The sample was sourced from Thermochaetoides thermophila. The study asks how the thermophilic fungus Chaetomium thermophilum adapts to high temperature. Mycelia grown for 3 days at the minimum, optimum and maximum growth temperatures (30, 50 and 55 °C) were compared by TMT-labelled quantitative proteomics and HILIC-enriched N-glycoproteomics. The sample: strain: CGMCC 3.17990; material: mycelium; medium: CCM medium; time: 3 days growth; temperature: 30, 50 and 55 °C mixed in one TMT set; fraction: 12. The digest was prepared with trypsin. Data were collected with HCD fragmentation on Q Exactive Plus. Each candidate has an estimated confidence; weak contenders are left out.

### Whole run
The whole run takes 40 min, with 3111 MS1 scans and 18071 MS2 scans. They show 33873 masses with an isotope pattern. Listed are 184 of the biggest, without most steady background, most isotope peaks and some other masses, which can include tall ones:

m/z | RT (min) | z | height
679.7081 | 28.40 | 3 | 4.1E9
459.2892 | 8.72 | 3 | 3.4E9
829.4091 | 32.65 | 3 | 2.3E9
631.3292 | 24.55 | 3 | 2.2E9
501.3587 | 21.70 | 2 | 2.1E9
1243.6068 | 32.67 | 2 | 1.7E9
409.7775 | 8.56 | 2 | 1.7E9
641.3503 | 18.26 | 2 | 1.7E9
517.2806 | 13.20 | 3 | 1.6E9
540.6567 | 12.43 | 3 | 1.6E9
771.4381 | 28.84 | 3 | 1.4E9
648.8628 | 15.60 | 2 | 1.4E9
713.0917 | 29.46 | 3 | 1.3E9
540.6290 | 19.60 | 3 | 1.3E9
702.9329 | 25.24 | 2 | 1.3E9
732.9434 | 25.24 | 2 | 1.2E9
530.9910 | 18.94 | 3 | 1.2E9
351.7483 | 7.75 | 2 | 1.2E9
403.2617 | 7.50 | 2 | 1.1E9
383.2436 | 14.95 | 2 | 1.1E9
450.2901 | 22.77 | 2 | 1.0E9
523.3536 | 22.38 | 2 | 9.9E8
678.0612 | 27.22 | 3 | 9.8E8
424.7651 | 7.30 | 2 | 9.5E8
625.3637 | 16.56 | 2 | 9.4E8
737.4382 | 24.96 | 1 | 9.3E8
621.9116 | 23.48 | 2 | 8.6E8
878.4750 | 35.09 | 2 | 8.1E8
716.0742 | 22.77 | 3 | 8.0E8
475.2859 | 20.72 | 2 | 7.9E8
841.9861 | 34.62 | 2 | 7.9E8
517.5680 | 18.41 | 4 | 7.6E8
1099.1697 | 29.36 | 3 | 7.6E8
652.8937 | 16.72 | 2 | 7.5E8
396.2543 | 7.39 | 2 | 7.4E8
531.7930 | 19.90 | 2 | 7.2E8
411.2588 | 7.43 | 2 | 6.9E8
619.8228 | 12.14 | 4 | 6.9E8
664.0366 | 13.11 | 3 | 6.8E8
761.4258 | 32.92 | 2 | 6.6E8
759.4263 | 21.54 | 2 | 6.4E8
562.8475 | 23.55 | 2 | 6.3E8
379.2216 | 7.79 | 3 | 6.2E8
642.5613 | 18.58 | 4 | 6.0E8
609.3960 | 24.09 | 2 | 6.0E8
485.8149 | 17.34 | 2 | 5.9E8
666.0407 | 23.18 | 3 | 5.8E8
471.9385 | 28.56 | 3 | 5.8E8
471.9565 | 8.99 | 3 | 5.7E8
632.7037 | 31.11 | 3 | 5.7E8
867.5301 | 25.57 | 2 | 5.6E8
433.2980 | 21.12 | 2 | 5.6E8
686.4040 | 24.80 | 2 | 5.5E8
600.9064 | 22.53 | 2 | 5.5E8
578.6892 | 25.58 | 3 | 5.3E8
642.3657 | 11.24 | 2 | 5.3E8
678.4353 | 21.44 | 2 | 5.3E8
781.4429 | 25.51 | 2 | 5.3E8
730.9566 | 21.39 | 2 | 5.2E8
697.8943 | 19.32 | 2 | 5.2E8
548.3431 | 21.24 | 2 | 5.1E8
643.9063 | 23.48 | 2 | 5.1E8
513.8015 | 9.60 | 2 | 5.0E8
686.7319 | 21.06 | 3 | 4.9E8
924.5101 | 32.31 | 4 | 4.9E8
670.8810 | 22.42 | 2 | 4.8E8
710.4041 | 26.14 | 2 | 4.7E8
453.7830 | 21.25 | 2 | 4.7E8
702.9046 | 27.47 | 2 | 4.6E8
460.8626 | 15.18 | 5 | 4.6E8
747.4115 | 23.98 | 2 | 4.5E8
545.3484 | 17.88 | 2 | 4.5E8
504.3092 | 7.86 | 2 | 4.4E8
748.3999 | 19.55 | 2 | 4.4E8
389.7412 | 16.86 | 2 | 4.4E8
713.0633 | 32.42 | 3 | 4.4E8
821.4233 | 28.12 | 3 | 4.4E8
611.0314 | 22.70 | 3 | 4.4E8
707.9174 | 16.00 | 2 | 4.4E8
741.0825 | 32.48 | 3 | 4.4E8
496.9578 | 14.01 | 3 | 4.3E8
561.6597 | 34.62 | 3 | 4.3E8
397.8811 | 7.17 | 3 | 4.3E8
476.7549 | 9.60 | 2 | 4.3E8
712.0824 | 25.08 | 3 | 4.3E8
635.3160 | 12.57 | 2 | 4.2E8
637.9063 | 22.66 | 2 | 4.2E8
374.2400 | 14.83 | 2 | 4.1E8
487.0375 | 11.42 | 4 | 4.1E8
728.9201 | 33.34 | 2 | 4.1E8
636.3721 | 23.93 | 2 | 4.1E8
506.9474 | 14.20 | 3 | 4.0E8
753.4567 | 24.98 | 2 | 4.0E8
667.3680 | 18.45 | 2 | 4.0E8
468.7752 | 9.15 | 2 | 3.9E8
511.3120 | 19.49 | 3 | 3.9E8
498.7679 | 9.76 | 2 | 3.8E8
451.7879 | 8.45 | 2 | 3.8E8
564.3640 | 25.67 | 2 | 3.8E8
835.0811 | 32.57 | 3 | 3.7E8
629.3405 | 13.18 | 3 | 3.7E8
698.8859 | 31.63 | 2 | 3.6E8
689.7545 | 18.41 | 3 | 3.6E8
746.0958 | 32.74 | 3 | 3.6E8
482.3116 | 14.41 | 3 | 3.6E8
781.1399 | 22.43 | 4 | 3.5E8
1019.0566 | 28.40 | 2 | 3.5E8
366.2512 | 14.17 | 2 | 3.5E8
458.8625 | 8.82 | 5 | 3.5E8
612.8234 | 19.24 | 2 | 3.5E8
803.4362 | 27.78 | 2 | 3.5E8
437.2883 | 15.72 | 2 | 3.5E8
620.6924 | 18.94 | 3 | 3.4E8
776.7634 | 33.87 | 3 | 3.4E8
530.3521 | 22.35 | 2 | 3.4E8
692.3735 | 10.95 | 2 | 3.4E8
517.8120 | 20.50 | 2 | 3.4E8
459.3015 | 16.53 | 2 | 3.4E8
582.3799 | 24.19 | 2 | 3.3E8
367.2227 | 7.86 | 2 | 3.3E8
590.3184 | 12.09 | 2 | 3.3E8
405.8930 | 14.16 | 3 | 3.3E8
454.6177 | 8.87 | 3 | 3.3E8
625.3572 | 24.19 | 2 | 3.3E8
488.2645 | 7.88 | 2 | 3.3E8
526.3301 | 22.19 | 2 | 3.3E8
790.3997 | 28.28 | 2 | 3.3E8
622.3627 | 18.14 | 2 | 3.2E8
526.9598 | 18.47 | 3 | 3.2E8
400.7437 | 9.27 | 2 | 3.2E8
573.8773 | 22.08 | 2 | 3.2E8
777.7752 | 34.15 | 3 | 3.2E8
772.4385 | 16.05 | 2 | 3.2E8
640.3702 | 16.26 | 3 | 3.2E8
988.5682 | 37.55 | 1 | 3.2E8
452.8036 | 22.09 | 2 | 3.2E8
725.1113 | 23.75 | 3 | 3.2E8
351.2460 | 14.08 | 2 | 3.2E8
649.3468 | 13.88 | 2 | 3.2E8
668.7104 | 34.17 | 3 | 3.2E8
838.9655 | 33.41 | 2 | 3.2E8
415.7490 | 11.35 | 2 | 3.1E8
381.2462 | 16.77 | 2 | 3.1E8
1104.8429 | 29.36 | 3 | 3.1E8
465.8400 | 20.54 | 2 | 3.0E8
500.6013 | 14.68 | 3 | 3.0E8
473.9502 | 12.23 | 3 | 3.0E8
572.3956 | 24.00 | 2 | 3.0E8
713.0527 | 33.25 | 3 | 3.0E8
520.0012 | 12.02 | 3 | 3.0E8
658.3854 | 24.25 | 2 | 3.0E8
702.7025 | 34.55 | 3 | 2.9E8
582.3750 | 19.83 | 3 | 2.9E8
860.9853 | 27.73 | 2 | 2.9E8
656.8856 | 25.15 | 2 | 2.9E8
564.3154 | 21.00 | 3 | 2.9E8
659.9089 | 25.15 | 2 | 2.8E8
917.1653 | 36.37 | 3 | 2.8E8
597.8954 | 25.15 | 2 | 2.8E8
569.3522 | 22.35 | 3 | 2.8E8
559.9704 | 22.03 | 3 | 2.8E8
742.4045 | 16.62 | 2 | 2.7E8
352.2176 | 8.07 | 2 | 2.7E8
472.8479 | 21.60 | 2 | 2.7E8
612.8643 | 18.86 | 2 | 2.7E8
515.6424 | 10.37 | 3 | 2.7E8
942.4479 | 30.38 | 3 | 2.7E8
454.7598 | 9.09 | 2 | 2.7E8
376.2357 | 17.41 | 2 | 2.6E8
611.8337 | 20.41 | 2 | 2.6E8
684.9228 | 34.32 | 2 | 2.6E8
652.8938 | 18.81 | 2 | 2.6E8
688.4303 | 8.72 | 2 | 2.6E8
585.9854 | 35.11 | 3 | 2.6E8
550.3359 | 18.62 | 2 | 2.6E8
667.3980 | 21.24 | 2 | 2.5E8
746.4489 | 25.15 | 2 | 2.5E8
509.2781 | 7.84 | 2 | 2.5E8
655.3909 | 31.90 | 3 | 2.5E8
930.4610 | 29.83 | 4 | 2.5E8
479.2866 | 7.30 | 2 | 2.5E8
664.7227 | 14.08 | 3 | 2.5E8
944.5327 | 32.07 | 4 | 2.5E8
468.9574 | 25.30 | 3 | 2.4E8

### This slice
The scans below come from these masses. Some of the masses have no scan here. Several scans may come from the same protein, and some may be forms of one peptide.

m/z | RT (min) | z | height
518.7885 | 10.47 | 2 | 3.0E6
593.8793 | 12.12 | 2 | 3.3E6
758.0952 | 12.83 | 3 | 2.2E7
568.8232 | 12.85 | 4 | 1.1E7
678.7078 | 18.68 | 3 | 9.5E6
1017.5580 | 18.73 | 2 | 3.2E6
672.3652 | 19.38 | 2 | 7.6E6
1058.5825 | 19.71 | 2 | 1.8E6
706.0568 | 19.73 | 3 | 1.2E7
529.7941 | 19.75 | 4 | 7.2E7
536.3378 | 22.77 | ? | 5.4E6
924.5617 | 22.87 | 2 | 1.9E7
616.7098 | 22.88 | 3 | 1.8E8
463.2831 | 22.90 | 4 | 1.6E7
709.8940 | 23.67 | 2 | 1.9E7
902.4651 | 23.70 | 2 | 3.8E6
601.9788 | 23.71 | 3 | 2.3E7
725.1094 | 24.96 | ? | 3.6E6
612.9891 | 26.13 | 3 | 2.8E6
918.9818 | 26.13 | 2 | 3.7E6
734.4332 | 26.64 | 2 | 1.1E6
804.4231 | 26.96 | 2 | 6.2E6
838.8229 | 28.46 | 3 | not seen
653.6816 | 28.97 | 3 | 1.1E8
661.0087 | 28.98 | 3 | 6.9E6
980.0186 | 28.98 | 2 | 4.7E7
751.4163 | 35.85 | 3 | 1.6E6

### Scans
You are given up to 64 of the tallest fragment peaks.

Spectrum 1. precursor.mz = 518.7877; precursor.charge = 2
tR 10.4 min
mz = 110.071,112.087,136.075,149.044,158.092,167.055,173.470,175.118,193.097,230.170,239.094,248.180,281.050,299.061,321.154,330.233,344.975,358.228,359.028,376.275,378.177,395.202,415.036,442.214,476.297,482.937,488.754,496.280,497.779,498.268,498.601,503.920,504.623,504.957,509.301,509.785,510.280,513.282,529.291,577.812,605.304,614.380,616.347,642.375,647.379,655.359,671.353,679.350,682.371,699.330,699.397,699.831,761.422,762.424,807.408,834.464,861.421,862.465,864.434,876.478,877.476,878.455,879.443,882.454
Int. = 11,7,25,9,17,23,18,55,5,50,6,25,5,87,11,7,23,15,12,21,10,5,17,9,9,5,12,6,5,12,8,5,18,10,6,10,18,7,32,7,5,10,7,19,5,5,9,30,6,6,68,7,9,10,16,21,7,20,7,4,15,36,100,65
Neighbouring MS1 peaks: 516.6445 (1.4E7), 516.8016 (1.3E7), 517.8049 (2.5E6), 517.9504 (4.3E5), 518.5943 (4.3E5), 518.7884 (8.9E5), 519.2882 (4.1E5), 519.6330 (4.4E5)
What each peak is:
mz,ion
175.118,y1 +R
395.202,y3 +GY
679.350,y6 +GNL
358.228,b1 +[TMT6plex]-Q
529.291,b3 +GN
642.375,b4 +L
699.397,b5 +G
862.465,b6 +Y
158.092,y1-NH3
321.154,y2-NH3
378.177,y3-NH3
605.304,y5-NH3
682.371,b5-NH3
330.233,a1
614.380,a4
834.464,a6
509.785,parent-H2O++
510.280,parent-NH3++
112.087,Imm-R-NH3
136.075,Imm-Y
230.170,intact tag
Top candidate: [TMT6plex]-QGNLGYR
Assignment confidence: confident, 98%
Protein: Serine/threonine-protein kinase BUR1 (CTHT_0028110, G0S7H0, Chaetomium thermophilum)

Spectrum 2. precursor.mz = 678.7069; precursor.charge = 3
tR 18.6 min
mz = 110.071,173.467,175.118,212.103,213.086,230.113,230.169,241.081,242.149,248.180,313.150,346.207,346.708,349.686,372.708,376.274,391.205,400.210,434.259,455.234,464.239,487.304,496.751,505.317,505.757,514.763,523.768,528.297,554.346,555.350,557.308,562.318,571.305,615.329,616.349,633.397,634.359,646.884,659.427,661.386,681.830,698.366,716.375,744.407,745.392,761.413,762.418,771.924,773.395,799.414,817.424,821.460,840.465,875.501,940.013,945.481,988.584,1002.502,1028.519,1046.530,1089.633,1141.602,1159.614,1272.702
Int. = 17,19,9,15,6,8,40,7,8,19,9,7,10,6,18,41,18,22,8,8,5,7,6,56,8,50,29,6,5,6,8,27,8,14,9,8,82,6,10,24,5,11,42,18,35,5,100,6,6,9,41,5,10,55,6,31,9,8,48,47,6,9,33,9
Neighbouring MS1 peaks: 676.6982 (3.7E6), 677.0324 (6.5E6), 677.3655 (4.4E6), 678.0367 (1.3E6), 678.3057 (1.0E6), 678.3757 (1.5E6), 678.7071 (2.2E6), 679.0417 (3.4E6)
What each peak is:
mz,ion
376.274,y1 +K[TMT6plex]
505.317,y2 +E
634.359,y3 +E
762.418,y4 +Q
875.501,y5 +I
988.584,y6 +L
1089.633,y7 +T
528.297,b3 +[TMT6plex]-PNS
615.329,b4 +S
716.375,b5 +T
817.424,b6 +T
945.481,b7 +Q
1046.530,b8 +T
1159.614,b9 +L
1272.702,b10 +I
487.304,y2-H2O
616.349,y3-H2O
744.407,y4-H2O
745.392,y4-NH3
372.708,y4-H2O++
698.366,b5-H2O
799.414,b6-H2O
1028.519,b8-H2O
1141.602,b9-H2O
212.103,TQ-H2O internal
230.113,TQ internal
242.149,IQ internal
230.169,intact tag
Top candidate: [TMT6plex]-PNSSTTQTLIQEEK[TMT6plex]
Assignment confidence: confident, 99%
Protein: Sm protein B (CTHT_0072980, G0SHQ3, Chaetomium thermophilum)

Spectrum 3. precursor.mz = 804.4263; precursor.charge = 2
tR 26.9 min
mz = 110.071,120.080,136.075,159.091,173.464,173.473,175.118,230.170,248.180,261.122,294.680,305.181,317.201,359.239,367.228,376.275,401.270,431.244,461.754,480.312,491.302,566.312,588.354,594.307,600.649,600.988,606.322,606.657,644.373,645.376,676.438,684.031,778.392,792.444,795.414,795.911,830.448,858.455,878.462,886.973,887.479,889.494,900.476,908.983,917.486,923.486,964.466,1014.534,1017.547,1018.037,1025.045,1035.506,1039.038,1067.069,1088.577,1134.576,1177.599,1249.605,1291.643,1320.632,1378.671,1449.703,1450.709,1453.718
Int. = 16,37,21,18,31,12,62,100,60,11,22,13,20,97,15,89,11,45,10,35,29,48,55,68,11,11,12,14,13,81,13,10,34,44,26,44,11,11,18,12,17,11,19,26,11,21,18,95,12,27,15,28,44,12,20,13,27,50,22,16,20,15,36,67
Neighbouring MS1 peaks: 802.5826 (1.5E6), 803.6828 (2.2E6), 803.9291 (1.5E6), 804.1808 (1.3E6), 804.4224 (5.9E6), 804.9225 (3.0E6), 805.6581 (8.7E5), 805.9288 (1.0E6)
What each peak is:
mz,ion
175.118,y1 +R
359.239,y3 +AL
644.373,y6 +AVD
830.448,y7 +W
917.486,y8 +S
1014.534,y9 +P
1177.599,y10 +Y
1291.643,y11 +N
317.201,b1 +[TMT6plex]-S
431.244,b2 +N
594.307,b3 +Y
778.392,b5 +PS
964.466,b6 +W
1035.506,b7 +A
1134.576,b8 +V
1249.605,b9 +D
1320.632,b10 +A
566.312,a3
795.414,parent-H2O++
795.911,parent-NH3++
261.122,YP internal
136.075,Imm-Y
159.091,Imm-W
230.170,intact tag
Top candidate: [TMT6plex]-SNYPSWAVDALR
Assignment confidence: probable, 90%
Protein: Queuine tRNA-ribosyltransferase catalytic subunit 1 (CTHT_0038050, G0S897, Chaetomium thermophilum)

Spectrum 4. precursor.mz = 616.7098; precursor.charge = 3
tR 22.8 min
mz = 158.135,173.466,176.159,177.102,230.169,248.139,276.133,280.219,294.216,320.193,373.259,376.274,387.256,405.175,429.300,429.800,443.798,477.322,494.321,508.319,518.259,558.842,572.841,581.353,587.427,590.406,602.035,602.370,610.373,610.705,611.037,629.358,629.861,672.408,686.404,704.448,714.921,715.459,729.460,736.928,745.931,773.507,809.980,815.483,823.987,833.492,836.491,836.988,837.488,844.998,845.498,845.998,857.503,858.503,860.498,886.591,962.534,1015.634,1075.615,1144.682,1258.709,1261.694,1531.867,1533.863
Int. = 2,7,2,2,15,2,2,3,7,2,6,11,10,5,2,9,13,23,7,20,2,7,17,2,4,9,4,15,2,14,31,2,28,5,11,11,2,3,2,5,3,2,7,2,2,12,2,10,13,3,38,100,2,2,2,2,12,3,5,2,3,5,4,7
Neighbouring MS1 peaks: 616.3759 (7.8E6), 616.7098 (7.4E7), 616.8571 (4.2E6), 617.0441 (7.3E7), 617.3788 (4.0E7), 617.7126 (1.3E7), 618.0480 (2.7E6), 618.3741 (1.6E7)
What each peak is:
mz,ion
376.274,y1 +K[TMT6plex]
477.322,y2 +T
590.406,y3 +L
704.448,y4 +N
833.492,y5 +E
962.534,y6 +E
1075.615,y7 +L
1261.694,y8 +W
587.427,b1 +[TMT6plex]-K[TMT6plex]
294.216,b1++
773.507,b2 +W
387.256,b2++
886.591,b3 +L
443.798,b3++
1015.634,b4 +E
508.319,b4++
1144.682,b5 +E
572.841,b5++
1258.709,b6 +N
629.861,b6++
686.404,b7++ +L
736.928,b8++ +T
815.483,y5-H2O
610.705,parent-H2O+++
611.037,parent-NH3+++
230.169,intact tag
Top candidate: [TMT6plex]-K[TMT6plex]WLEENLTK[TMT6plex]
Assignment confidence: confident, 99%
Protein: Putative chaperone binding protein (CTHT_0043630, G0S8W2, Chaetomium thermophilum)

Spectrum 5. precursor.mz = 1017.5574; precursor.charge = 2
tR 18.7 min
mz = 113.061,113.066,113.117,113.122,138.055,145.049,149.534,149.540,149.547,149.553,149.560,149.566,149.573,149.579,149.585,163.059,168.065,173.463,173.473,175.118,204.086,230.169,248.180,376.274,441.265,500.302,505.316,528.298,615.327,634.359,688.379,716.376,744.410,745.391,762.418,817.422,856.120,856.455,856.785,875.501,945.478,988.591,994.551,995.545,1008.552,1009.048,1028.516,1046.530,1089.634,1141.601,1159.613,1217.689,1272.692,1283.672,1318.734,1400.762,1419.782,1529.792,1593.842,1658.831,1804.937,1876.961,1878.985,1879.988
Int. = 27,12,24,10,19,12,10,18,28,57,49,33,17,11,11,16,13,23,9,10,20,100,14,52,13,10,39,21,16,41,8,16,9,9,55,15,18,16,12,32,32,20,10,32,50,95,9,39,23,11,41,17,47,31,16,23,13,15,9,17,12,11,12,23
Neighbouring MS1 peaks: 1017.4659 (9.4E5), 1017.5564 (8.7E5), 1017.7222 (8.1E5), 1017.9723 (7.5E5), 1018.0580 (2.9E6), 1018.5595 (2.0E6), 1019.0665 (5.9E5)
The same neutral mass as scan 2, in a different charge state and at about the same time. The peaks in common include that scan's b10, y1, y2, y3, y4, y5, y6 and y7.
What each peak is:
mz,ion
376.274,y1 +K[TMT6plex]
505.316,y2 +E
634.359,y3 +E
762.418,y4 +Q
875.501,y5 +I
988.591,y6 +L
1089.634,y7 +T
1217.689,y8 +Q
1318.734,y9 +T
1419.782,y10 +T
1593.842,y12 +SS
441.265,b2 +[TMT6plex]-PN
528.298,b3 +S
615.327,b4 +S
716.376,b5 +T
817.422,b6 +T
945.478,b7 +Q
1046.530,b8 +T
1159.613,b9 +L
1272.692,b10 +I
1400.762,b11 +Q
1529.792,b12 +E
1658.831,b13 +E
744.410,y4-H2O
745.391,y4-NH3
1028.516,b8-H2O
1141.601,b9-H2O
500.302,a3
688.379,a5
1008.552,parent-H2O++
1009.048,parent-NH3++
230.169,intact tag
Top candidate: [TMT6plex]-PNSSTTQTLIQEEK[TMT6plex]
Assignment confidence: confident, 99%
Protein: Sm protein B (CTHT_0072980, G0SHQ3, Chaetomium thermophilum)

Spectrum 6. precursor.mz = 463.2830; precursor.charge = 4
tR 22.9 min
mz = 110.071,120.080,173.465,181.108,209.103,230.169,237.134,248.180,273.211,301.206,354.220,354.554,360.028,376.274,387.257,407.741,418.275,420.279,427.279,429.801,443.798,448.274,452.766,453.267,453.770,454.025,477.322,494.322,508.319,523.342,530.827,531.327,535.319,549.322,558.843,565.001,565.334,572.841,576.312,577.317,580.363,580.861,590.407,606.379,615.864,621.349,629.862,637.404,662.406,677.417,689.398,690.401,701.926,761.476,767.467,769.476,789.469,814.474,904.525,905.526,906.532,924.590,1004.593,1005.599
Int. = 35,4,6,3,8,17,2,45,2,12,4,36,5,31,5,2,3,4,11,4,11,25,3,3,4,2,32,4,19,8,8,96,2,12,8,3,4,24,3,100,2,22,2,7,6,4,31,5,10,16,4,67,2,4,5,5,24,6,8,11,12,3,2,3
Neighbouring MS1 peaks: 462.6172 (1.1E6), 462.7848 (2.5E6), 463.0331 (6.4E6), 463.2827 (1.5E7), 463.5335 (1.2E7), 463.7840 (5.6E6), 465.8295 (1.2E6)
What each peak is:
mz,ion
376.274,y1 +K[TMT6plex]
477.322,y2 +T
590.407,y3 +L
387.257,b2++ +[TMT6plex]-K[TMT6plex]W
443.798,b3++ +L
508.319,b4++ +E
572.841,b5++ +E
629.862,b6++ +N
621.349,b6-NH3++
230.169,intact tag
Top candidate: [TMT6plex]-K[TMT6plex]WLEENLTK[TMT6plex] at M+2
Assignment confidence: likely, 80%
Also possible: [TMT6plex]-K[TMT6plex]WLEEN[Deamidated]LTK[TMT6plex] at M+1 (unlikely, 10%)
Protein: Putative chaperone binding protein (CTHT_0043630, G0S8W2, Chaetomium thermophilum)

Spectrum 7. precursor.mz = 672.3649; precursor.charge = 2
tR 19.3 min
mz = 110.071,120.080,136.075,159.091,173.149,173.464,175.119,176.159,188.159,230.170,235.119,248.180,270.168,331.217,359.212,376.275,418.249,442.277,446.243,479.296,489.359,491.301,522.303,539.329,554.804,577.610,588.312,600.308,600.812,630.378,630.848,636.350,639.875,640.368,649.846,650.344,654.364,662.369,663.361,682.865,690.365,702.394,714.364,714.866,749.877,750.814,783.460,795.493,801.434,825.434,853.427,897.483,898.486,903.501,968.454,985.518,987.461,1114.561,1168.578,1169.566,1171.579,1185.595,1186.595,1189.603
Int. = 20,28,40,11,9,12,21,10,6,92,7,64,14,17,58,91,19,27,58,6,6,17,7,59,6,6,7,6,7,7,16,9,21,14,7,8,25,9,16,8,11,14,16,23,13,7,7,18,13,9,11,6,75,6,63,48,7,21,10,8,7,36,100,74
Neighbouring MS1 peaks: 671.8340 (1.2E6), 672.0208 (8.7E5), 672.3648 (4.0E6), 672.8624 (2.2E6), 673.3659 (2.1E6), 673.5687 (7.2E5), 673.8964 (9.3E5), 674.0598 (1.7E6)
What each peak is:
mz,ion
376.275,y1 +K[TMT6plex]
491.301,y2 +D
654.364,y3 +Y
801.434,y4 +F
898.486,y5 +P
985.518,y6 +S
359.212,b1 +[TMT6plex]-E
446.243,b2 +S
690.365,b4 +PF
853.427,b5 +Y
968.454,b6 +D
636.350,y3-H2O
331.217,a1
418.249,a2
662.369,a4
825.434,a5
663.361,parent-H2O++
120.080,Imm-F
136.075,Imm-Y
230.170,intact tag
Top candidate: [TMT6plex]-ESPFYDK[TMT6plex]
Assignment confidence: confident, 99%
Protein: Mediator of RNA polymerase II transcription subunit 6 (MED6, G0SGT8, Chaetomium thermophilum)

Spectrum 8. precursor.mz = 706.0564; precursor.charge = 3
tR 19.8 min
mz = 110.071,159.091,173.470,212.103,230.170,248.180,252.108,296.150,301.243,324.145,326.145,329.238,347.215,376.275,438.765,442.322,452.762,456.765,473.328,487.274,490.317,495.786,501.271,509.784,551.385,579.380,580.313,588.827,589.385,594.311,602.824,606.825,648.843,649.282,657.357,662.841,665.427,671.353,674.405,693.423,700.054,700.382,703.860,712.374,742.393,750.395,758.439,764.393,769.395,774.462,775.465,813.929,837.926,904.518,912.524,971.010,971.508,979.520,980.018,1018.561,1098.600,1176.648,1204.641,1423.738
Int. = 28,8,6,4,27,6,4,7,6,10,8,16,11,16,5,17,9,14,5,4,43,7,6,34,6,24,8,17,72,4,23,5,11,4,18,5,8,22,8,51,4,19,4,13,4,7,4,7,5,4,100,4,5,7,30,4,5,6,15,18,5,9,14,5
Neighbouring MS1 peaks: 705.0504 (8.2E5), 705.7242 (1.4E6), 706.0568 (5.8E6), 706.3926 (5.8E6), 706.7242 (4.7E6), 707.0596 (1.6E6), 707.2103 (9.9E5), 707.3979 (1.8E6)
What each peak is:
mz,ion
376.275,y1 +K[TMT6plex]
490.317,y2 +N
589.385,y3 +V
775.465,y4 +W
912.524,y5 +H
456.765,y5++
1098.600,y6 +W
606.825,y7++ +N
1423.738,y9 +PN
712.374,y9++
769.395,y10++ +N
837.926,y11++ +H
329.238,b1 +[TMT6plex]-V
442.322,b2 +L
579.380,b3 +H
693.423,b4 +N
347.215,b4++
904.518,b6 +PN
452.762,b6++
1018.561,b7 +N
509.784,b7++
1204.641,b8 +W
602.824,b8++
671.353,b9++ +H
764.393,b10++ +W
813.929,b11++ +V
758.439,y4-NH3
703.860,y9-NH3++
501.271,b7-NH3++
594.311,b8-NH3++
662.841,b9-NH3++
301.243,a1
551.385,a3
665.427,a4
1176.648,a8
700.054,parent-H2O+++
700.382,parent-NH3+++
212.103,NP internal
252.108,HN internal
296.150,WH-CO internal
324.145,WH internal
326.145,NPN internal
649.282,PNNWH internal
110.071,Imm-H
159.091,Imm-W
230.170,intact tag
Top candidate: [TMT6plex]-VLHNPNNWHWVNK[TMT6plex]
Assignment confidence: confident, 99%
Protein: Putative chaperone binding protein (CTHT_0043630, G0S8W2, Chaetomium thermophilum)

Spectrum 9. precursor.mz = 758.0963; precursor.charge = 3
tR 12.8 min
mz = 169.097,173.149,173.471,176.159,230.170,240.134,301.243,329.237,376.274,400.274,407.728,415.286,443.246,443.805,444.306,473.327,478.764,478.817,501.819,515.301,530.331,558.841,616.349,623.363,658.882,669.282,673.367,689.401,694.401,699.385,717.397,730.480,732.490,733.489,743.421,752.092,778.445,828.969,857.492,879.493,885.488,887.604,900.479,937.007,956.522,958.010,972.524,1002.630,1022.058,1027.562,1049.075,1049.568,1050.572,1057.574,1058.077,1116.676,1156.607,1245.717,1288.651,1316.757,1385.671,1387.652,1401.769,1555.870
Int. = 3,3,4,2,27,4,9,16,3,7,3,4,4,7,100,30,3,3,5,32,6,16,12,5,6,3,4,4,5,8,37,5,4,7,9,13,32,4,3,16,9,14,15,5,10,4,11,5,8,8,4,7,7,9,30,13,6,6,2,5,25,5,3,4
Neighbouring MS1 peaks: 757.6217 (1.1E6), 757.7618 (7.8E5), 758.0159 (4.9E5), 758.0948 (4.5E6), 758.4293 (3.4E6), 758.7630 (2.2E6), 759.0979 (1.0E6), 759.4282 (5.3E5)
What each peak is:
mz,ion
376.274,y1 +K[TMT6plex]
473.327,y2 +P
887.604,y4 +GK[TMT6plex]
444.306,y4++
1002.630,y5 +N[Deamidated]
501.819,y5++
530.331,y6++ +G
1116.676,y7 +G
558.841,y7++
1245.717,y8 +E
623.363,y8++
1316.757,y9 +A
658.882,y9++
694.401,y10++ +A
1555.870,y12 +PA
778.445,y12++
828.969,y13++ +T
879.493,y14++ +T
937.007,y15++ +D
972.524,y16++ +A
329.237,b1 +[TMT6plex]-V
400.274,b2 +A
515.301,b3 +D
616.349,b4 +T
717.397,b5 +T
885.488,b7 +PA
956.522,b8 +A
1027.562,b9 +A
1156.607,b10 +E
1385.671,b13 +GGN[Deamidated]
900.479,b15++ +GK[TMT6plex]
699.385,b5-H2O
301.243,a1
689.401,a5
857.492,a7
752.092,parent-H2O+++
169.097,PA internal
240.134,PAA internal
415.286,GK[TMT6plex] internal
230.170,intact tag
Top candidate: [TMT6plex]-VADTTPAAAEGGN[Deamidated]GK[TMT6plex]PK[TMT6plex]
Assignment confidence: confident, 99%
Protein: Putative tRNA-binding protein (CTHT_0035530, G0S6Y9, Chaetomium thermophilum)

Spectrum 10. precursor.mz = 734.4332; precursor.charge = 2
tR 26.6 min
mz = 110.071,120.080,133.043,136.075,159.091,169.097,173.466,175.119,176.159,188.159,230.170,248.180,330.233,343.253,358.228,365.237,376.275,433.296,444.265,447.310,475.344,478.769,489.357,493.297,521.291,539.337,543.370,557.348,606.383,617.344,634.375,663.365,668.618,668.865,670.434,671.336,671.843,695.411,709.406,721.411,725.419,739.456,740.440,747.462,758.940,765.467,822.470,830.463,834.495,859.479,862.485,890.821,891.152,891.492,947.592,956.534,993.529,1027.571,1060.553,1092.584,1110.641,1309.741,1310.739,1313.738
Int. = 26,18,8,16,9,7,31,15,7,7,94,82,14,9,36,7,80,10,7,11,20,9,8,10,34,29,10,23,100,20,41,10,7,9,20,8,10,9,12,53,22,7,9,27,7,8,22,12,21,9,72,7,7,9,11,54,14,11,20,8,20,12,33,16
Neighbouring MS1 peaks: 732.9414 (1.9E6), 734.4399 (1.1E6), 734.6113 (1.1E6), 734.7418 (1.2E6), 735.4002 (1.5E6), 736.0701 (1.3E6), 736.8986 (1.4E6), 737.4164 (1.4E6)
What each peak is: -
Top candidate: unidentified

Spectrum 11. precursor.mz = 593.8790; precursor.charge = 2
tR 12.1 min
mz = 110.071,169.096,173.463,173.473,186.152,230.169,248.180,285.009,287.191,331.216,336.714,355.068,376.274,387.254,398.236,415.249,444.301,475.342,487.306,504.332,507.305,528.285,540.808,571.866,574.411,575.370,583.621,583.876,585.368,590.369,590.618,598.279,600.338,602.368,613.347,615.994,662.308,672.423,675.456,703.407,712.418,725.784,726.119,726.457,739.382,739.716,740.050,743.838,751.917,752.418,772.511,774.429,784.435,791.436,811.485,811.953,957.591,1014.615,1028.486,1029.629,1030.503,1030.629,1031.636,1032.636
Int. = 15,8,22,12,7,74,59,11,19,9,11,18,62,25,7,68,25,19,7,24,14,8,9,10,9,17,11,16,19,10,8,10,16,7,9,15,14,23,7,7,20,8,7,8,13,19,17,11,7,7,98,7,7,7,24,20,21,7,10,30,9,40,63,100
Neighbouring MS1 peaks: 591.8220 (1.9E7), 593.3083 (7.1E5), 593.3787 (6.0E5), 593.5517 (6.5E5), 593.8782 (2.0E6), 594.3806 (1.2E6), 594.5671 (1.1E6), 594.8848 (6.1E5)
What each peak is:
mz,ion
376.274,y1 +K[TMT6plex]
475.342,y2 +V
574.411,y3 +V
675.456,y4 +T
772.511,y5 +P
287.191,b1 +[TMT6plex]-G
415.249,b2 +Q
613.347,b4 +PT
712.418,b5 +V
811.485,b6 +V
387.254,a2
585.368,parent-NH3++
230.169,intact tag
Top candidate: [TMT6plex]-GQPTVVK[TMT6plex]
Assignment confidence: confident, 99%
Protein: Kelch repeat-containing protein (CTHT_0037860, G0S878, Chaetomium thermophilum)

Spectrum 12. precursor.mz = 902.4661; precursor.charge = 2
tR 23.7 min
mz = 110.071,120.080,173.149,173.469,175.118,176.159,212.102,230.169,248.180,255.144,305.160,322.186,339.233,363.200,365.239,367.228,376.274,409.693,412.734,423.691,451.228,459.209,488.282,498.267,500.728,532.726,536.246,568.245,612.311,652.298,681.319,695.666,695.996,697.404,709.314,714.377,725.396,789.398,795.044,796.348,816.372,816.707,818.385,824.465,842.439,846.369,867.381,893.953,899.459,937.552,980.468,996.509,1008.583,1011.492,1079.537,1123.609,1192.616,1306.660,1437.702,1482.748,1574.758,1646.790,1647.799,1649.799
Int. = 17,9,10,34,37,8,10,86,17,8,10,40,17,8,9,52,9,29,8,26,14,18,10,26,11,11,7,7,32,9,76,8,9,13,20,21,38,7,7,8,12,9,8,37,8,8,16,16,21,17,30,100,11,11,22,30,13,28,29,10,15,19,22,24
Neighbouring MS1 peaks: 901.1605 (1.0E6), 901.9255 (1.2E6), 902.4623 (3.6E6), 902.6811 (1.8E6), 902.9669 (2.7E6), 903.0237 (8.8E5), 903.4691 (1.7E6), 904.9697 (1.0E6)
What each peak is:
mz,ion
175.118,y1 +R
322.186,y2 +F
451.228,y3 +E
681.319,y5 +TE
796.348,y6 +D
867.381,y7 +A
980.468,y8 +L
1079.537,y9 +V
1192.616,y10 +L
1306.660,y11 +N
1437.702,y12 +M
367.228,b1 +[TMT6plex]-H
498.267,b2 +M
612.311,b3 +N
725.396,b4 +L
824.465,b5 +V
937.552,b6 +L
1008.583,b7 +A
1123.609,b8 +D
1482.748,b11 +TEE
305.160,y2-NH3
339.233,a1
697.404,a4
893.953,parent-NH3++
110.071,Imm-H
120.080,Imm-F
230.169,intact tag
Top candidate: [TMT6plex]-HMNLVLADTEEFR
Assignment confidence: confident, 99%
Protein: Sm protein B (CTHT_0072980, G0SHQ3, Chaetomium thermophilum)

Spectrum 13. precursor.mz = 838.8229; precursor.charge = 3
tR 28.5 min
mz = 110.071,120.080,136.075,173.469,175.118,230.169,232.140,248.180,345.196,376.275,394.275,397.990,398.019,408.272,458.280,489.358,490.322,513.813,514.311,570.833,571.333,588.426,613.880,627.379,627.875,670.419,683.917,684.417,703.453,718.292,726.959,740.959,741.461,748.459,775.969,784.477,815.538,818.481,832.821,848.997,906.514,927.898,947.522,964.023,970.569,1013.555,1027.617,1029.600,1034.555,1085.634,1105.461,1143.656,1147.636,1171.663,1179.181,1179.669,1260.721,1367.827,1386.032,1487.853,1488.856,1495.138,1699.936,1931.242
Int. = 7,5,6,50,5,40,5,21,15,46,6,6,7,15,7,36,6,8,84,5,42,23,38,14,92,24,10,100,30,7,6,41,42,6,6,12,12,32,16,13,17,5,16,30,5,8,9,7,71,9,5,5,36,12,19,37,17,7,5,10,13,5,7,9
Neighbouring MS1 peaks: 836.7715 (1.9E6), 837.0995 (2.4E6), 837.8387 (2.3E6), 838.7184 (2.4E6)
What each peak is:
mz,ion
376.275,y1 +K[TMT6plex]
489.358,y2 +L
588.426,y3 +V
703.453,y4 +D
818.481,y5 +D
947.522,y6 +E
1034.555,y7 +S
1147.636,y8 +L
1260.721,y9 +L
1487.853,y11 +NL
1699.936,y13 +PD
1085.634,y15++ +IK[TMT6plex]
345.196,b1 +[TMT6plex]-D
458.280,b2 +I
815.538,b3 +K[TMT6plex]
408.272,b3++
1027.617,b5 +PD
514.311,b5++
571.333,b6++ +N
627.875,b7++ +L
1367.827,b8 +L
684.417,b8++
740.959,b9++ +L
784.477,b10++ +S
848.997,b11++ +E
906.514,b12++ +D
964.023,b13++ +D
1013.555,b14++ +V
832.821,parent-H2O+++
230.169,intact tag
741.461,b9++ isotope
1488.856,y11 isotope
Top candidate: [TMT6plex]-DIK[TMT6plex]PDNLLLSEDDVLK[TMT6plex]
Assignment confidence: confident, 99%
Protein: Protein kinase domain-containing protein (CTHT_0023190, G0S4Q8, Chaetomium thermophilum)

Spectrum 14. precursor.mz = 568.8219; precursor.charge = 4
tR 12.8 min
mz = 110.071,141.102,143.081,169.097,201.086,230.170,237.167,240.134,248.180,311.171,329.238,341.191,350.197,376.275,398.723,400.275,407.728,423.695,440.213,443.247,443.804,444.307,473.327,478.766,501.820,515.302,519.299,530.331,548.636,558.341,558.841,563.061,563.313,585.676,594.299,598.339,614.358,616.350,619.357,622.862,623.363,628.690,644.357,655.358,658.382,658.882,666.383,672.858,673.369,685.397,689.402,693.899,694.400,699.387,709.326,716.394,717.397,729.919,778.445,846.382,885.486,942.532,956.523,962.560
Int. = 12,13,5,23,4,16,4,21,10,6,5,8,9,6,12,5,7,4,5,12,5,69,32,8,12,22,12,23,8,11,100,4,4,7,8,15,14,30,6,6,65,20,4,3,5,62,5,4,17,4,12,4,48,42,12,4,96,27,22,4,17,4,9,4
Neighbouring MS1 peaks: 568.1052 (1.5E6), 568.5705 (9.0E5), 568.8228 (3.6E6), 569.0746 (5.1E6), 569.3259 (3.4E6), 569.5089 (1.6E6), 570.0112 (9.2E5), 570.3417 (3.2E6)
The same neutral mass as scan 9, at another charge and at about the same time. Recurring here: that scan's y4++, y5++, y6++, y7++, y8++, y9++, y10++ and y12++.
What each peak is:
mz,ion
376.275,y1 +K[TMT6plex]
473.327,y2 +P
237.167,y2++
444.307,y4++ +GK[TMT6plex]
501.820,y5++ +N[Deamidated]
530.331,y6++ +G
558.841,y7++ +G
623.363,y8++ +E
658.882,y9++ +A
694.400,y10++ +A
729.919,y11++ +A
778.445,y12++ +P
519.299,y12+++
329.238,b1 +[TMT6plex]-V
400.275,b2 +A
515.302,b3 +D
616.350,b4 +T
717.397,b5 +T
885.486,b7 +PA
956.523,b8 +A
614.358,y8-H2O++
685.397,y10-H2O++
598.339,b4-H2O
699.387,b5-H2O
689.402,a5
141.102,PA-CO internal
143.081,AA internal
169.097,PA internal
201.086,AE internal
240.134,PAA internal
311.171,PAAA internal
440.213,PAAAE internal
230.170,intact tag
Top candidate: [TMT6plex]-VADTTPAAAEGGN[Deamidated]GK[TMT6plex]PK[TMT6plex]
Assignment confidence: confident, 98%
Protein: Putative tRNA-binding protein (CTHT_0035530, G0S6Y9, Chaetomium thermophilum)

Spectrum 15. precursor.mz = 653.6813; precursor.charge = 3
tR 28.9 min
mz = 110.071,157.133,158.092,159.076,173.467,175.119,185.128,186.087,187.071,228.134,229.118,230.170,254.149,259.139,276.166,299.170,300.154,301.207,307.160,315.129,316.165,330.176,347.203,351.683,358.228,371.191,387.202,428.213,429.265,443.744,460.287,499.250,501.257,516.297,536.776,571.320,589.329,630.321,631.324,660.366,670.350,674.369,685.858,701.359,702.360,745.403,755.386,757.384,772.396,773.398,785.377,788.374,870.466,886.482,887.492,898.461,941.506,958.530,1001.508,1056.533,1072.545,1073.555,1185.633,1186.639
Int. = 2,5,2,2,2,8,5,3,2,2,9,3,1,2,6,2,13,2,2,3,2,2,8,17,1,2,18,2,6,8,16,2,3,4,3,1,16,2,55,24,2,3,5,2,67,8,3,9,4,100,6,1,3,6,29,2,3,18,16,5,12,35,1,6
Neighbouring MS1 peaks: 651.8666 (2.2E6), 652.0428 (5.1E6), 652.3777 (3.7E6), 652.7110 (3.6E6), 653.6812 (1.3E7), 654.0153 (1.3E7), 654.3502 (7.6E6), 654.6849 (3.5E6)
What each peak is:
mz,ion
175.119,y1 +R
276.166,y2 +T
347.203,y3 +A
460.287,y4 +L
589.329,y5 +E
660.366,y6 +A
887.492,y8 +LN
958.530,y9 +A
1073.555,y10 +D
1186.639,y11 +L
301.207,b1 +[TMT6plex]-A
358.228,b2 +G
429.265,b3 +A
516.297,b4 +S
631.324,b5 +D
702.360,b6 +A
773.398,b7 +A
886.482,b8 +L
1001.508,b9 +D
1072.545,b10 +A
1185.633,b11 +L
158.092,y1-NH3
259.139,y2-NH3
330.176,y3-NH3
571.320,y5-H2O
757.384,y7-NH3
870.466,y8-NH3
941.506,y9-NH3
1056.533,y10-NH3
755.386,b7-H2O
674.369,a6
745.403,a7
157.133,AL-CO internal
159.076,AS internal
185.128,AL internal
186.087,NA internal
187.071,DA internal
228.134,LN internal
229.118,LD internal
299.170,ALN internal
300.154,ALD internal
315.129,NAE internal
371.191,DAAL internal
428.213,LNAE internal
230.170,intact tag
Top candidate: [TMT6plex]-AGASDAALDALNAELATR
Assignment confidence: confident, 99%
Protein: Putative tRNA-binding protein (CTHT_0035530, G0S6Y9, Chaetomium thermophilum)

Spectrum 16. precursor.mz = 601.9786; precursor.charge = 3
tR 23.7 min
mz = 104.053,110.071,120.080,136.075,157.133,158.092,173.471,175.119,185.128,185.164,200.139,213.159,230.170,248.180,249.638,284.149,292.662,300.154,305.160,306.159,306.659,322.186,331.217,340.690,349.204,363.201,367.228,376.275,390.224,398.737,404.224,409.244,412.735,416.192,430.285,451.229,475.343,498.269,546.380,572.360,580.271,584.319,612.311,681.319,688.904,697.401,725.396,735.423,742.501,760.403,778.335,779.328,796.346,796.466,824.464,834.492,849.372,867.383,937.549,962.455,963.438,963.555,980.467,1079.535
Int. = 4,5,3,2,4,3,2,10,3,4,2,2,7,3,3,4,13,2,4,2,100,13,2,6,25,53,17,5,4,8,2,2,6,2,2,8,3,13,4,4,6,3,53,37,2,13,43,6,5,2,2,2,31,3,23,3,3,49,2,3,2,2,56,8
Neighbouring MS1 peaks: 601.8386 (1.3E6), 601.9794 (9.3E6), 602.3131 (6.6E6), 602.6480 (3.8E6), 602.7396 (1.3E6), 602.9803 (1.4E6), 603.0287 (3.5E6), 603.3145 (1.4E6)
Same neutral mass as scan 12, in a different charge state and at about the same time. Shared peaks include scan 12's y1, y2, y3, y5, y6, y7, y8 and y9.
What each peak is:
mz,ion
175.119,y1 +R
322.186,y2 +F
451.229,y3 +E
580.271,y4 +E
681.319,y5 +T
796.346,y6 +D
867.383,y7 +A
980.467,y8 +L
1079.535,y9 +V
367.228,b1 +[TMT6plex]-H
498.269,b2 +M
249.638,b2++
612.311,b3 +N
306.659,b3++
725.396,b4 +L
363.201,b4++
824.464,b5 +V
412.735,b5++
937.549,b6 +L
158.092,y1-NH3
305.160,y2-NH3
778.335,y6-H2O
849.372,y7-H2O
962.455,y8-H2O
963.438,y8-NH3
404.224,b5-NH3++
584.319,a3
697.401,a4
796.466,a5
157.133,LA-CO internal
185.128,LA internal
185.164,LV-CO internal
213.159,LV internal
300.154,LAD internal
104.053,Imm-M
110.071,Imm-H
120.080,Imm-F
230.170,intact tag
Top candidate: [TMT6plex]-HMNLVLADTEEFR
Assignment confidence: confident, 99%
Protein: Sm protein B (CTHT_0072980, G0SHQ3, Chaetomium thermophilum)

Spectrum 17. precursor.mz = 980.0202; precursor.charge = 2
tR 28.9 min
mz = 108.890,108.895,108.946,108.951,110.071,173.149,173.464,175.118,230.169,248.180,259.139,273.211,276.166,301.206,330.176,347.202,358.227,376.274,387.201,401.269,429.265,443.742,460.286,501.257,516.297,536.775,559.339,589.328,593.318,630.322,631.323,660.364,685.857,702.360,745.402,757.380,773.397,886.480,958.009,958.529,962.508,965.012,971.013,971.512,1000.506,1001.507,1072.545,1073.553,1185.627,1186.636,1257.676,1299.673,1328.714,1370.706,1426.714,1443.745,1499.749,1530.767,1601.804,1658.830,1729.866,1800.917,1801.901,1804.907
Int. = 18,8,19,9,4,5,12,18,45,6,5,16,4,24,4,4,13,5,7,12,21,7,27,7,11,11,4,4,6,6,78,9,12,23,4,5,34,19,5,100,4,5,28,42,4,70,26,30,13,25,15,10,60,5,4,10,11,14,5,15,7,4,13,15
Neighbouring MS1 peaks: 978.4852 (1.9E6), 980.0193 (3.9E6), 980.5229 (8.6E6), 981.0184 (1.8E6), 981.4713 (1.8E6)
Same neutral mass as scan 15, in a different charge state and at about the same time. Shared peaks include scan 15's y2, y3, y4, y5, y6, y9, y10 and y11.
What each peak is:
mz,ion
175.118,y1 +R
276.166,y2 +T
347.202,y3 +A
460.286,y4 +L
589.328,y5 +E
660.364,y6 +A
958.529,y9 +ALN
1073.553,y10 +D
1186.636,y11 +L
1257.676,y12 +A
1328.714,y13 +A
1443.745,y14 +D
1530.767,y15 +S
1601.804,y16 +A
1658.830,y17 +G
301.206,b1 +[TMT6plex]-A
358.227,b2 +G
429.265,b3 +A
516.297,b4 +S
631.323,b5 +D
702.360,b6 +A
773.397,b7 +A
886.480,b8 +L
1001.507,b9 +D
1072.545,b10 +A
1185.627,b11 +L
1299.673,b12 +N
1370.706,b13 +A
1499.749,b14 +E
259.139,y2-NH3
330.176,y3-NH3
757.380,y7-NH3
1426.714,y14-NH3
273.211,a1
401.269,a3
745.402,a7
971.013,parent-H2O++
971.512,parent-NH3++
230.169,intact tag
Top candidate: [TMT6plex]-AGASDAALDALNAELATR
Assignment confidence: confident, 99%
Protein: Putative tRNA-binding protein (CTHT_0035530, G0S6Y9, Chaetomium thermophilum)

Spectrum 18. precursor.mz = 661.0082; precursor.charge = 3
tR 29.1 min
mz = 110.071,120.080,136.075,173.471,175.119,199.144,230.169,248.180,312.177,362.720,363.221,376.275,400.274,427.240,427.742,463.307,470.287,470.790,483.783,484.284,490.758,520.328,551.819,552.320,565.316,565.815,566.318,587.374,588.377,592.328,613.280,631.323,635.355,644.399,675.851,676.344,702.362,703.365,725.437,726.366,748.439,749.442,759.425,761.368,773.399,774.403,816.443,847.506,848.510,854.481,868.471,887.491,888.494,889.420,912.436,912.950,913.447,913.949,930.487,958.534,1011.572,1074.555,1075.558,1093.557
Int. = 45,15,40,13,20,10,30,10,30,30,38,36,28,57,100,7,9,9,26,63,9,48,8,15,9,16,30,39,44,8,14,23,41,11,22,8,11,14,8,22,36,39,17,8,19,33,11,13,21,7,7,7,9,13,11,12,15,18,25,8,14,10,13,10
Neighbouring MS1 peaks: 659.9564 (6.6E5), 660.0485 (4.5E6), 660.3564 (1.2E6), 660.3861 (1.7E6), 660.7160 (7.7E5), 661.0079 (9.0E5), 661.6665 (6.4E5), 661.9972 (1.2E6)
What each peak is:
mz,ion
175.119,y1 +R
774.403,y7
887.491,y8 +L
958.534,y9 +A
675.851,y13++
631.323,b5
702.362,b6 +A
773.399,b7 +A
868.471,b8-H2O
230.169,intact tag
Top candidate: [TMT6plex]-AGASDAALDALNAELATR, carrying a sodium ion in place of a proton (+21.982 Da) at an undetermined site
Assignment confidence: possible, 40%
Protein: Putative tRNA-binding protein (CTHT_0035530, G0S6Y9, Chaetomium thermophilum), if the peptide is right

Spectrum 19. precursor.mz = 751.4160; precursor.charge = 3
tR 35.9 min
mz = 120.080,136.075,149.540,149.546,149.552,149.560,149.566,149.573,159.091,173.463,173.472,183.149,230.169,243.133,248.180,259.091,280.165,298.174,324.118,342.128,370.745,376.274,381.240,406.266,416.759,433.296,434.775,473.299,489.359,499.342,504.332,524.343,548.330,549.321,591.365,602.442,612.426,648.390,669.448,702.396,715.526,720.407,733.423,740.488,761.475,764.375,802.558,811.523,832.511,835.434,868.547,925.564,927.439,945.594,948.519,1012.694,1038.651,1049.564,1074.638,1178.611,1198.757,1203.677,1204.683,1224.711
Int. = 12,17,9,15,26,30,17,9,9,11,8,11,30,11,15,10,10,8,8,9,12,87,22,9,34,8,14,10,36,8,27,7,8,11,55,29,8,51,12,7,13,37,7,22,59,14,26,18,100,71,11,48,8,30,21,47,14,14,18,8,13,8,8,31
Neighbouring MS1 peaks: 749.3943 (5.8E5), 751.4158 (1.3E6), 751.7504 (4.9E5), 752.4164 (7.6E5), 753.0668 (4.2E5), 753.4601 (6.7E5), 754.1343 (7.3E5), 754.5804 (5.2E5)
What each peak is:
mz,ion
376.274,y1 +K[TMT6plex]
504.332,y2 +Q
591.365,y3 +S
720.407,y4 +E
835.434,y5 +D
948.519,y6 +L
1049.564,y7 +T
1178.611,y8 +E
549.321,b3 +[TMT6plex]-TAF
648.390,b4 +V
761.475,b5 +L
832.511,b6 +A
945.594,b7 +L
1074.638,b8 +E
1203.677,b9 +E
702.396,y4-H2O
243.133,LE internal
259.091,EE internal
120.080,Imm-F
230.169,intact tag
1204.683,b9 isotope
Top candidate: [TMT6plex]-TAFVLALEETLDESQK[TMT6plex]
Assignment confidence: confident, 99%
Protein: 1,4-alpha-glucan-branching enzyme (CTHT_0006230, G0RYC8, Chaetomium thermophilum)

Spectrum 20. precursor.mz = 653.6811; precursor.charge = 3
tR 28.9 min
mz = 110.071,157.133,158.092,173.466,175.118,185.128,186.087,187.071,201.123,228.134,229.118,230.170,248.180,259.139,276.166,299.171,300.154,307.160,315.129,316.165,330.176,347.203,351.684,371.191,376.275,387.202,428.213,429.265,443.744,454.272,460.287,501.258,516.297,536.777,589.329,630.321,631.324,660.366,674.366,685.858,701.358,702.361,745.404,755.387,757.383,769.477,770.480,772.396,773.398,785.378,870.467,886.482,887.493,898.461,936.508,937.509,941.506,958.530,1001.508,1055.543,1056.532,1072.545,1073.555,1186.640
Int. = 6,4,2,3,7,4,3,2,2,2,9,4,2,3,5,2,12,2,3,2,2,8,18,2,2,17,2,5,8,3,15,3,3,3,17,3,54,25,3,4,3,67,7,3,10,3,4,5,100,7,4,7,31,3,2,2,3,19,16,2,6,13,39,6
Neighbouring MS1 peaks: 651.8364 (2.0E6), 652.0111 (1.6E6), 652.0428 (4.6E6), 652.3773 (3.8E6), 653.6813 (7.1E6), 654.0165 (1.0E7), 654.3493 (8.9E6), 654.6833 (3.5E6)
The same precursor as scan 15 and at about the same time. Shared peaks include that scan's y3, y4, y5, y6, y8, y9, y10 and y11.
What each peak is:
mz,ion
175.118,y1 +R
276.166,y2 +T
347.203,y3 +A
460.287,y4 +L
589.329,y5 +E
660.366,y6 +A
887.493,y8 +LN
958.530,y9 +A
1073.555,y10 +D
1186.640,y11 +L
429.265,b3 +[TMT6plex]-AGA
516.297,b4 +S
631.324,b5 +D
702.361,b6 +A
773.398,b7 +A
886.482,b8 +L
1001.508,b9 +D
1072.545,b10 +A
158.092,y1-NH3
259.139,y2-NH3
330.176,y3-NH3
757.383,y7-NH3
870.467,y8-NH3
941.506,y9-NH3
1055.543,y10-H2O
1056.532,y10-NH3
755.387,b7-H2O
674.366,a6
745.404,a7
157.133,AL-CO internal
185.128,AL internal
186.087,NA internal
187.071,DA internal
201.123,LD-CO internal
228.134,LN internal
229.118,LD internal
299.171,ALN internal
300.154,ALD internal
315.129,NAE internal
371.191,DAAL internal
428.213,LNAE internal
230.170,intact tag
Top candidate: [TMT6plex]-AGASDAALDALNAELATR
Assignment confidence: confident, 99%
Protein: Putative tRNA-binding protein (CTHT_0035530, G0S6Y9, Chaetomium thermophilum)

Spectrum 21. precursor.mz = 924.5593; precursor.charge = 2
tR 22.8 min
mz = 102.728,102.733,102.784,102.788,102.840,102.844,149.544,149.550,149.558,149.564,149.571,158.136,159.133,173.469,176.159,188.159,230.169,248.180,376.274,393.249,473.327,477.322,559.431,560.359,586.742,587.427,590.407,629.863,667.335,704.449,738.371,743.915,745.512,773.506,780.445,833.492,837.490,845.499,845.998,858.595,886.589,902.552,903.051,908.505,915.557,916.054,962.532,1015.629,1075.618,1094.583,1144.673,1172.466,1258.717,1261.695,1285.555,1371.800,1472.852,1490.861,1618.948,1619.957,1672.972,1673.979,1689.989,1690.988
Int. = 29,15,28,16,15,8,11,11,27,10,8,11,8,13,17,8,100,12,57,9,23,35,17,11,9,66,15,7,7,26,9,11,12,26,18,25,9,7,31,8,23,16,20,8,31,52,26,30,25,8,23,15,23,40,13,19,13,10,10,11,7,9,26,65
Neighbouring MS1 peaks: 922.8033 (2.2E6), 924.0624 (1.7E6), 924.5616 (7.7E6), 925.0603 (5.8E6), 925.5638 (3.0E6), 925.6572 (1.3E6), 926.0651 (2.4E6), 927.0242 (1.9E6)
Same neutral mass as scan 4, in a different charge state and at about the same time. Recurring here: that scan's y1, y2, y3, y4, y5, y6, y7 and y8.
What each peak is:
mz,ion
376.274,y1 +K[TMT6plex]
477.322,y2 +T
590.407,y3 +L
704.449,y4 +N
833.492,y5 +E
962.532,y6 +E
1075.618,y7 +L
1261.695,y8 +W
587.427,b1 +[TMT6plex]-K[TMT6plex]
773.506,b2 +W
886.589,b3 +L
1015.629,b4 +E
1144.673,b5 +E
1258.717,b6 +N
629.863,b6++
1371.800,b7 +L
1472.852,b8 +T
559.431,a1
745.512,a2
858.595,a3
915.557,parent-H2O++
916.054,parent-NH3++
230.169,intact tag
Top candidate: [TMT6plex]-K[TMT6plex]WLEENLTK[TMT6plex]
Assignment confidence: confident, 99%
Protein: Putative chaperone binding protein (CTHT_0043630, G0S8W2, Chaetomium thermophilum)

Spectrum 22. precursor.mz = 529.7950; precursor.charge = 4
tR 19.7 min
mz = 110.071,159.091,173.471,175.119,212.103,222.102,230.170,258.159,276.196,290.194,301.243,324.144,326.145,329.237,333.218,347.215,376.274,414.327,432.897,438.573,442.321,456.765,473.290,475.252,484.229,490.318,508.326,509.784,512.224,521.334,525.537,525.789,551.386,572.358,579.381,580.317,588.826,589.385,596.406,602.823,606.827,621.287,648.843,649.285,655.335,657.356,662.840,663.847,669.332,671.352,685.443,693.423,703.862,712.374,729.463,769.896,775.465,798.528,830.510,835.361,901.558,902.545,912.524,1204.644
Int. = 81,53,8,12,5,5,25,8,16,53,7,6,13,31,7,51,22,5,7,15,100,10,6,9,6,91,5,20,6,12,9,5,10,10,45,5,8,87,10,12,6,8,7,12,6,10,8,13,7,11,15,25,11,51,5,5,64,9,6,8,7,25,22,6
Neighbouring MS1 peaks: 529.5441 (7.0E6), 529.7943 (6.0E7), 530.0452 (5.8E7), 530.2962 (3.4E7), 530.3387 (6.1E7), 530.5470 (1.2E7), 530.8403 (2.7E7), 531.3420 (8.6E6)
Same neutral mass as scan 8, in a different charge state and at about the same time. The peaks in common include that scan's y1, y2, y3, y4, y5, y5++, y7++ and y9++.
What each peak is:
mz,ion
376.274,y1 +K[TMT6plex]
490.318,y2 +N
589.385,y3 +V
775.465,y4 +W
912.524,y5 +H
456.765,y5++
606.827,y7++ +NW
663.847,y8++ +N
712.374,y9++ +P
475.252,y9+++
329.237,b1 +[TMT6plex]-V
442.321,b2 +L
579.381,b3 +H
290.194,b3++
693.423,b4 +N
347.215,b4++
509.784,b7++ +PNN
1204.644,b8 +W
602.823,b8++
671.352,b9++ +H
473.290,y2-NH3
572.358,y3-NH3
655.335,y8-NH3++
703.862,y9-NH3++
662.840,b9-NH3++
301.243,a1
414.327,a2
551.386,a3
525.537,parent-NH3++++
212.103,NP internal
324.144,WH internal
326.145,NPN internal
512.224,PNNW internal
649.285,PNNWH internal
835.361,PNNWHW internal
110.071,Imm-H
159.091,Imm-W
230.170,intact tag
525.789,parent-NH3++++ isotope
Top candidate: [TMT6plex]-VLHNPNNWHWVNK[TMT6plex]
Assignment confidence: confident, 99%
Protein: Putative chaperone binding protein (CTHT_0043630, G0S8W2, Chaetomium thermophilum)

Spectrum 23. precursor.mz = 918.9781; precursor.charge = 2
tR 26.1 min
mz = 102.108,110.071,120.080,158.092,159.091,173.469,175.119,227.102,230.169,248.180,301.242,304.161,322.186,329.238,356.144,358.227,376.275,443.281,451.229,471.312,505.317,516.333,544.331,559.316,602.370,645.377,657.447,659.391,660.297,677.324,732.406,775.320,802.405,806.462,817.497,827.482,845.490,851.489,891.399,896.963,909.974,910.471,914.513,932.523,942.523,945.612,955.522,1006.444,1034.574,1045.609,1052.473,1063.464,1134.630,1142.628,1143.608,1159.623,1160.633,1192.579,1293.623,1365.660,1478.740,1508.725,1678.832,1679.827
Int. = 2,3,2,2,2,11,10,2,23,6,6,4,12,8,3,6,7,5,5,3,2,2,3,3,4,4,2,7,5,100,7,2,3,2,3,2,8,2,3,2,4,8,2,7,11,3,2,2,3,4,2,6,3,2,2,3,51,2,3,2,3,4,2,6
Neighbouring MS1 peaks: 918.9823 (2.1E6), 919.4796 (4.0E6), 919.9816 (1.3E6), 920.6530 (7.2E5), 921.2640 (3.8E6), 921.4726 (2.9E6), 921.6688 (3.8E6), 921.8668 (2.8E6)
What each peak is:
mz,ion
175.119,y1 +R
322.186,y2 +F
451.229,y3 +E
677.324,y5 +PE
1192.579,y10
1293.623,y11 +T
1508.725,y13 +NT
329.238,b1 +[TMT6plex]-V
443.281,b2 +N
544.331,b3 +T
645.377,b4 +T
732.406,b5 +S
845.490,b6 +L
932.523,b7 +S
1045.609,b8 +I
1160.633,b9 +D
158.092,y1-NH3
660.297,y5-NH3
775.320,y6-NH3
827.482,b6-H2O
914.513,b7-H2O
1142.628,b9-H2O
1143.608,b9-NH3
301.242,a1
516.333,a3
817.497,a6
909.974,parent-H2O++
910.471,parent-NH3++
227.102,PE internal
356.144,PEE internal
120.080,Imm-F
230.169,intact tag
Top candidate: [TMT6plex]-VNTTSLSIDPEEFR
Assignment confidence: confident, 99%
Protein: Putative chaperone binding protein (CTHT_0043630, G0S8W2, Chaetomium thermophilum)

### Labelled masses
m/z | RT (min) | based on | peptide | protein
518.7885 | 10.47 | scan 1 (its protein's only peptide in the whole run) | [TMT6plex]-QGNLGYR | Serine/threonine-protein kinase BUR1 (G0S7H0) (rests on one peptide)
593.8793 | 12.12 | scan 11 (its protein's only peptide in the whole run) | [TMT6plex]-GQPTVVK[TMT6plex] | Kelch repeat-containing protein (G0S878) (rests on one peptide)
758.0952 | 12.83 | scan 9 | [TMT6plex]-VADTTPAAAEGGN[Deamidated]GK[TMT6plex]PK[TMT6plex] | Putative tRNA-binding protein (G0S6Y9)
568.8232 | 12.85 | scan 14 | [TMT6plex]-VADTTPAAAEGGN[Deamidated]GK[TMT6plex]PK[TMT6plex] | Putative tRNA-binding protein (G0S6Y9)
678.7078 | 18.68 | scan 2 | [TMT6plex]-PNSSTTQTLIQEEK[TMT6plex] | Sm protein B (G0SHQ3)
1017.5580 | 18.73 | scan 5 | [TMT6plex]-PNSSTTQTLIQEEK[TMT6plex] | Sm protein B (G0SHQ3)
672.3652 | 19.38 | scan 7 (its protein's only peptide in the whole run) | [TMT6plex]-ESPFYDK[TMT6plex] | MED6 (rests on one peptide)
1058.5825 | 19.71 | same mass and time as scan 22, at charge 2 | [TMT6plex]-VLHNPNNWHWVNK[TMT6plex] | Putative chaperone binding protein (G0S8W2)
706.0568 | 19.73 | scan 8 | [TMT6plex]-VLHNPNNWHWVNK[TMT6plex] | Putative chaperone binding protein (G0S8W2)
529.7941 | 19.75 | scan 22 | [TMT6plex]-VLHNPNNWHWVNK[TMT6plex] | Putative chaperone binding protein (G0S8W2)
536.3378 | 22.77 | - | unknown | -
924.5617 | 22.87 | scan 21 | [TMT6plex]-K[TMT6plex]WLEENLTK[TMT6plex] | Putative chaperone binding protein (G0S8W2)
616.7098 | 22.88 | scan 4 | [TMT6plex]-K[TMT6plex]WLEENLTK[TMT6plex] | Putative chaperone binding protein (G0S8W2)
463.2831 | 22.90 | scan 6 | [TMT6plex]-K[TMT6plex]WLEENLTK[TMT6plex] at M+2 (uncertain) | Putative chaperone binding protein (G0S8W2)
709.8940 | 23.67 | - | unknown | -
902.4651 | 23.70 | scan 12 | [TMT6plex]-HMNLVLADTEEFR | Sm protein B (G0SHQ3)
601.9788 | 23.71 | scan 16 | [TMT6plex]-HMNLVLADTEEFR | Sm protein B (G0SHQ3)
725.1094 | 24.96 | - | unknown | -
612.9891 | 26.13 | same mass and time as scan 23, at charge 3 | [TMT6plex]-VNTTSLSIDPEEFR | Putative chaperone binding protein (G0S8W2)
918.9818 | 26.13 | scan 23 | [TMT6plex]-VNTTSLSIDPEEFR | Putative chaperone binding protein (G0S8W2)
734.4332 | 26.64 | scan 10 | unknown | -
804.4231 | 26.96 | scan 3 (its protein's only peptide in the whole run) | [TMT6plex]-SNYPSWAVDALR | Queuine tRNA-ribosyltransferase catalytic subunit 1 (G0S897) (rests on one peptide)
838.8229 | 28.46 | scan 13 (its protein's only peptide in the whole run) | [TMT6plex]-DIK[TMT6plex]PDNLLLSEDDVLK[TMT6plex] | Protein kinase domain-containing protein (G0S4Q8) (rests on one peptide)
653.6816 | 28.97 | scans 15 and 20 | [TMT6plex]-AGASDAALDALNAELATR | Putative tRNA-binding protein (G0S6Y9)
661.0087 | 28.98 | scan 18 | [TMT6plex]-AGASDAALDALNAELATR plus a sodium ion in place of a proton (+21.982 Da), site not determined (only a guess) | Putative tRNA-binding protein (G0S6Y9), if the peptide is right
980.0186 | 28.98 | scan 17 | [TMT6plex]-AGASDAALDALNAELATR | Putative tRNA-binding protein (G0S6Y9)
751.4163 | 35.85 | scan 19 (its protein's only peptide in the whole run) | [TMT6plex]-TAFVLALEETLDESQK[TMT6plex] | 1,4-alpha-glucan-branching enzyme (G0RYC8) (rests on one peptide)

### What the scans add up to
- Scans 2, 5, 12 and 16: 2 peptides of Sm protein B (CTHT_0072980, G0SHQ3, Chaetomium thermophilum). These scans cover residues 39-51 and 60-73 of its 211 residues.
- Scans 4, 6, 8, 21, 22 and 23: 3 peptides of Putative chaperone binding protein (CTHT_0043630, G0S8W2, Chaetomium thermophilum). These scans cover residues 2-14, 22-30 and 193-206 of its 654 residues.
- Scans 9, 14, 15, 17 and 20: 2 peptides of Putative tRNA-binding protein (CTHT_0035530, G0S6Y9, Chaetomium thermophilum). These scans cover residues 29-46 and 173-189 of its 406 residues. Scan 18 may belong here too.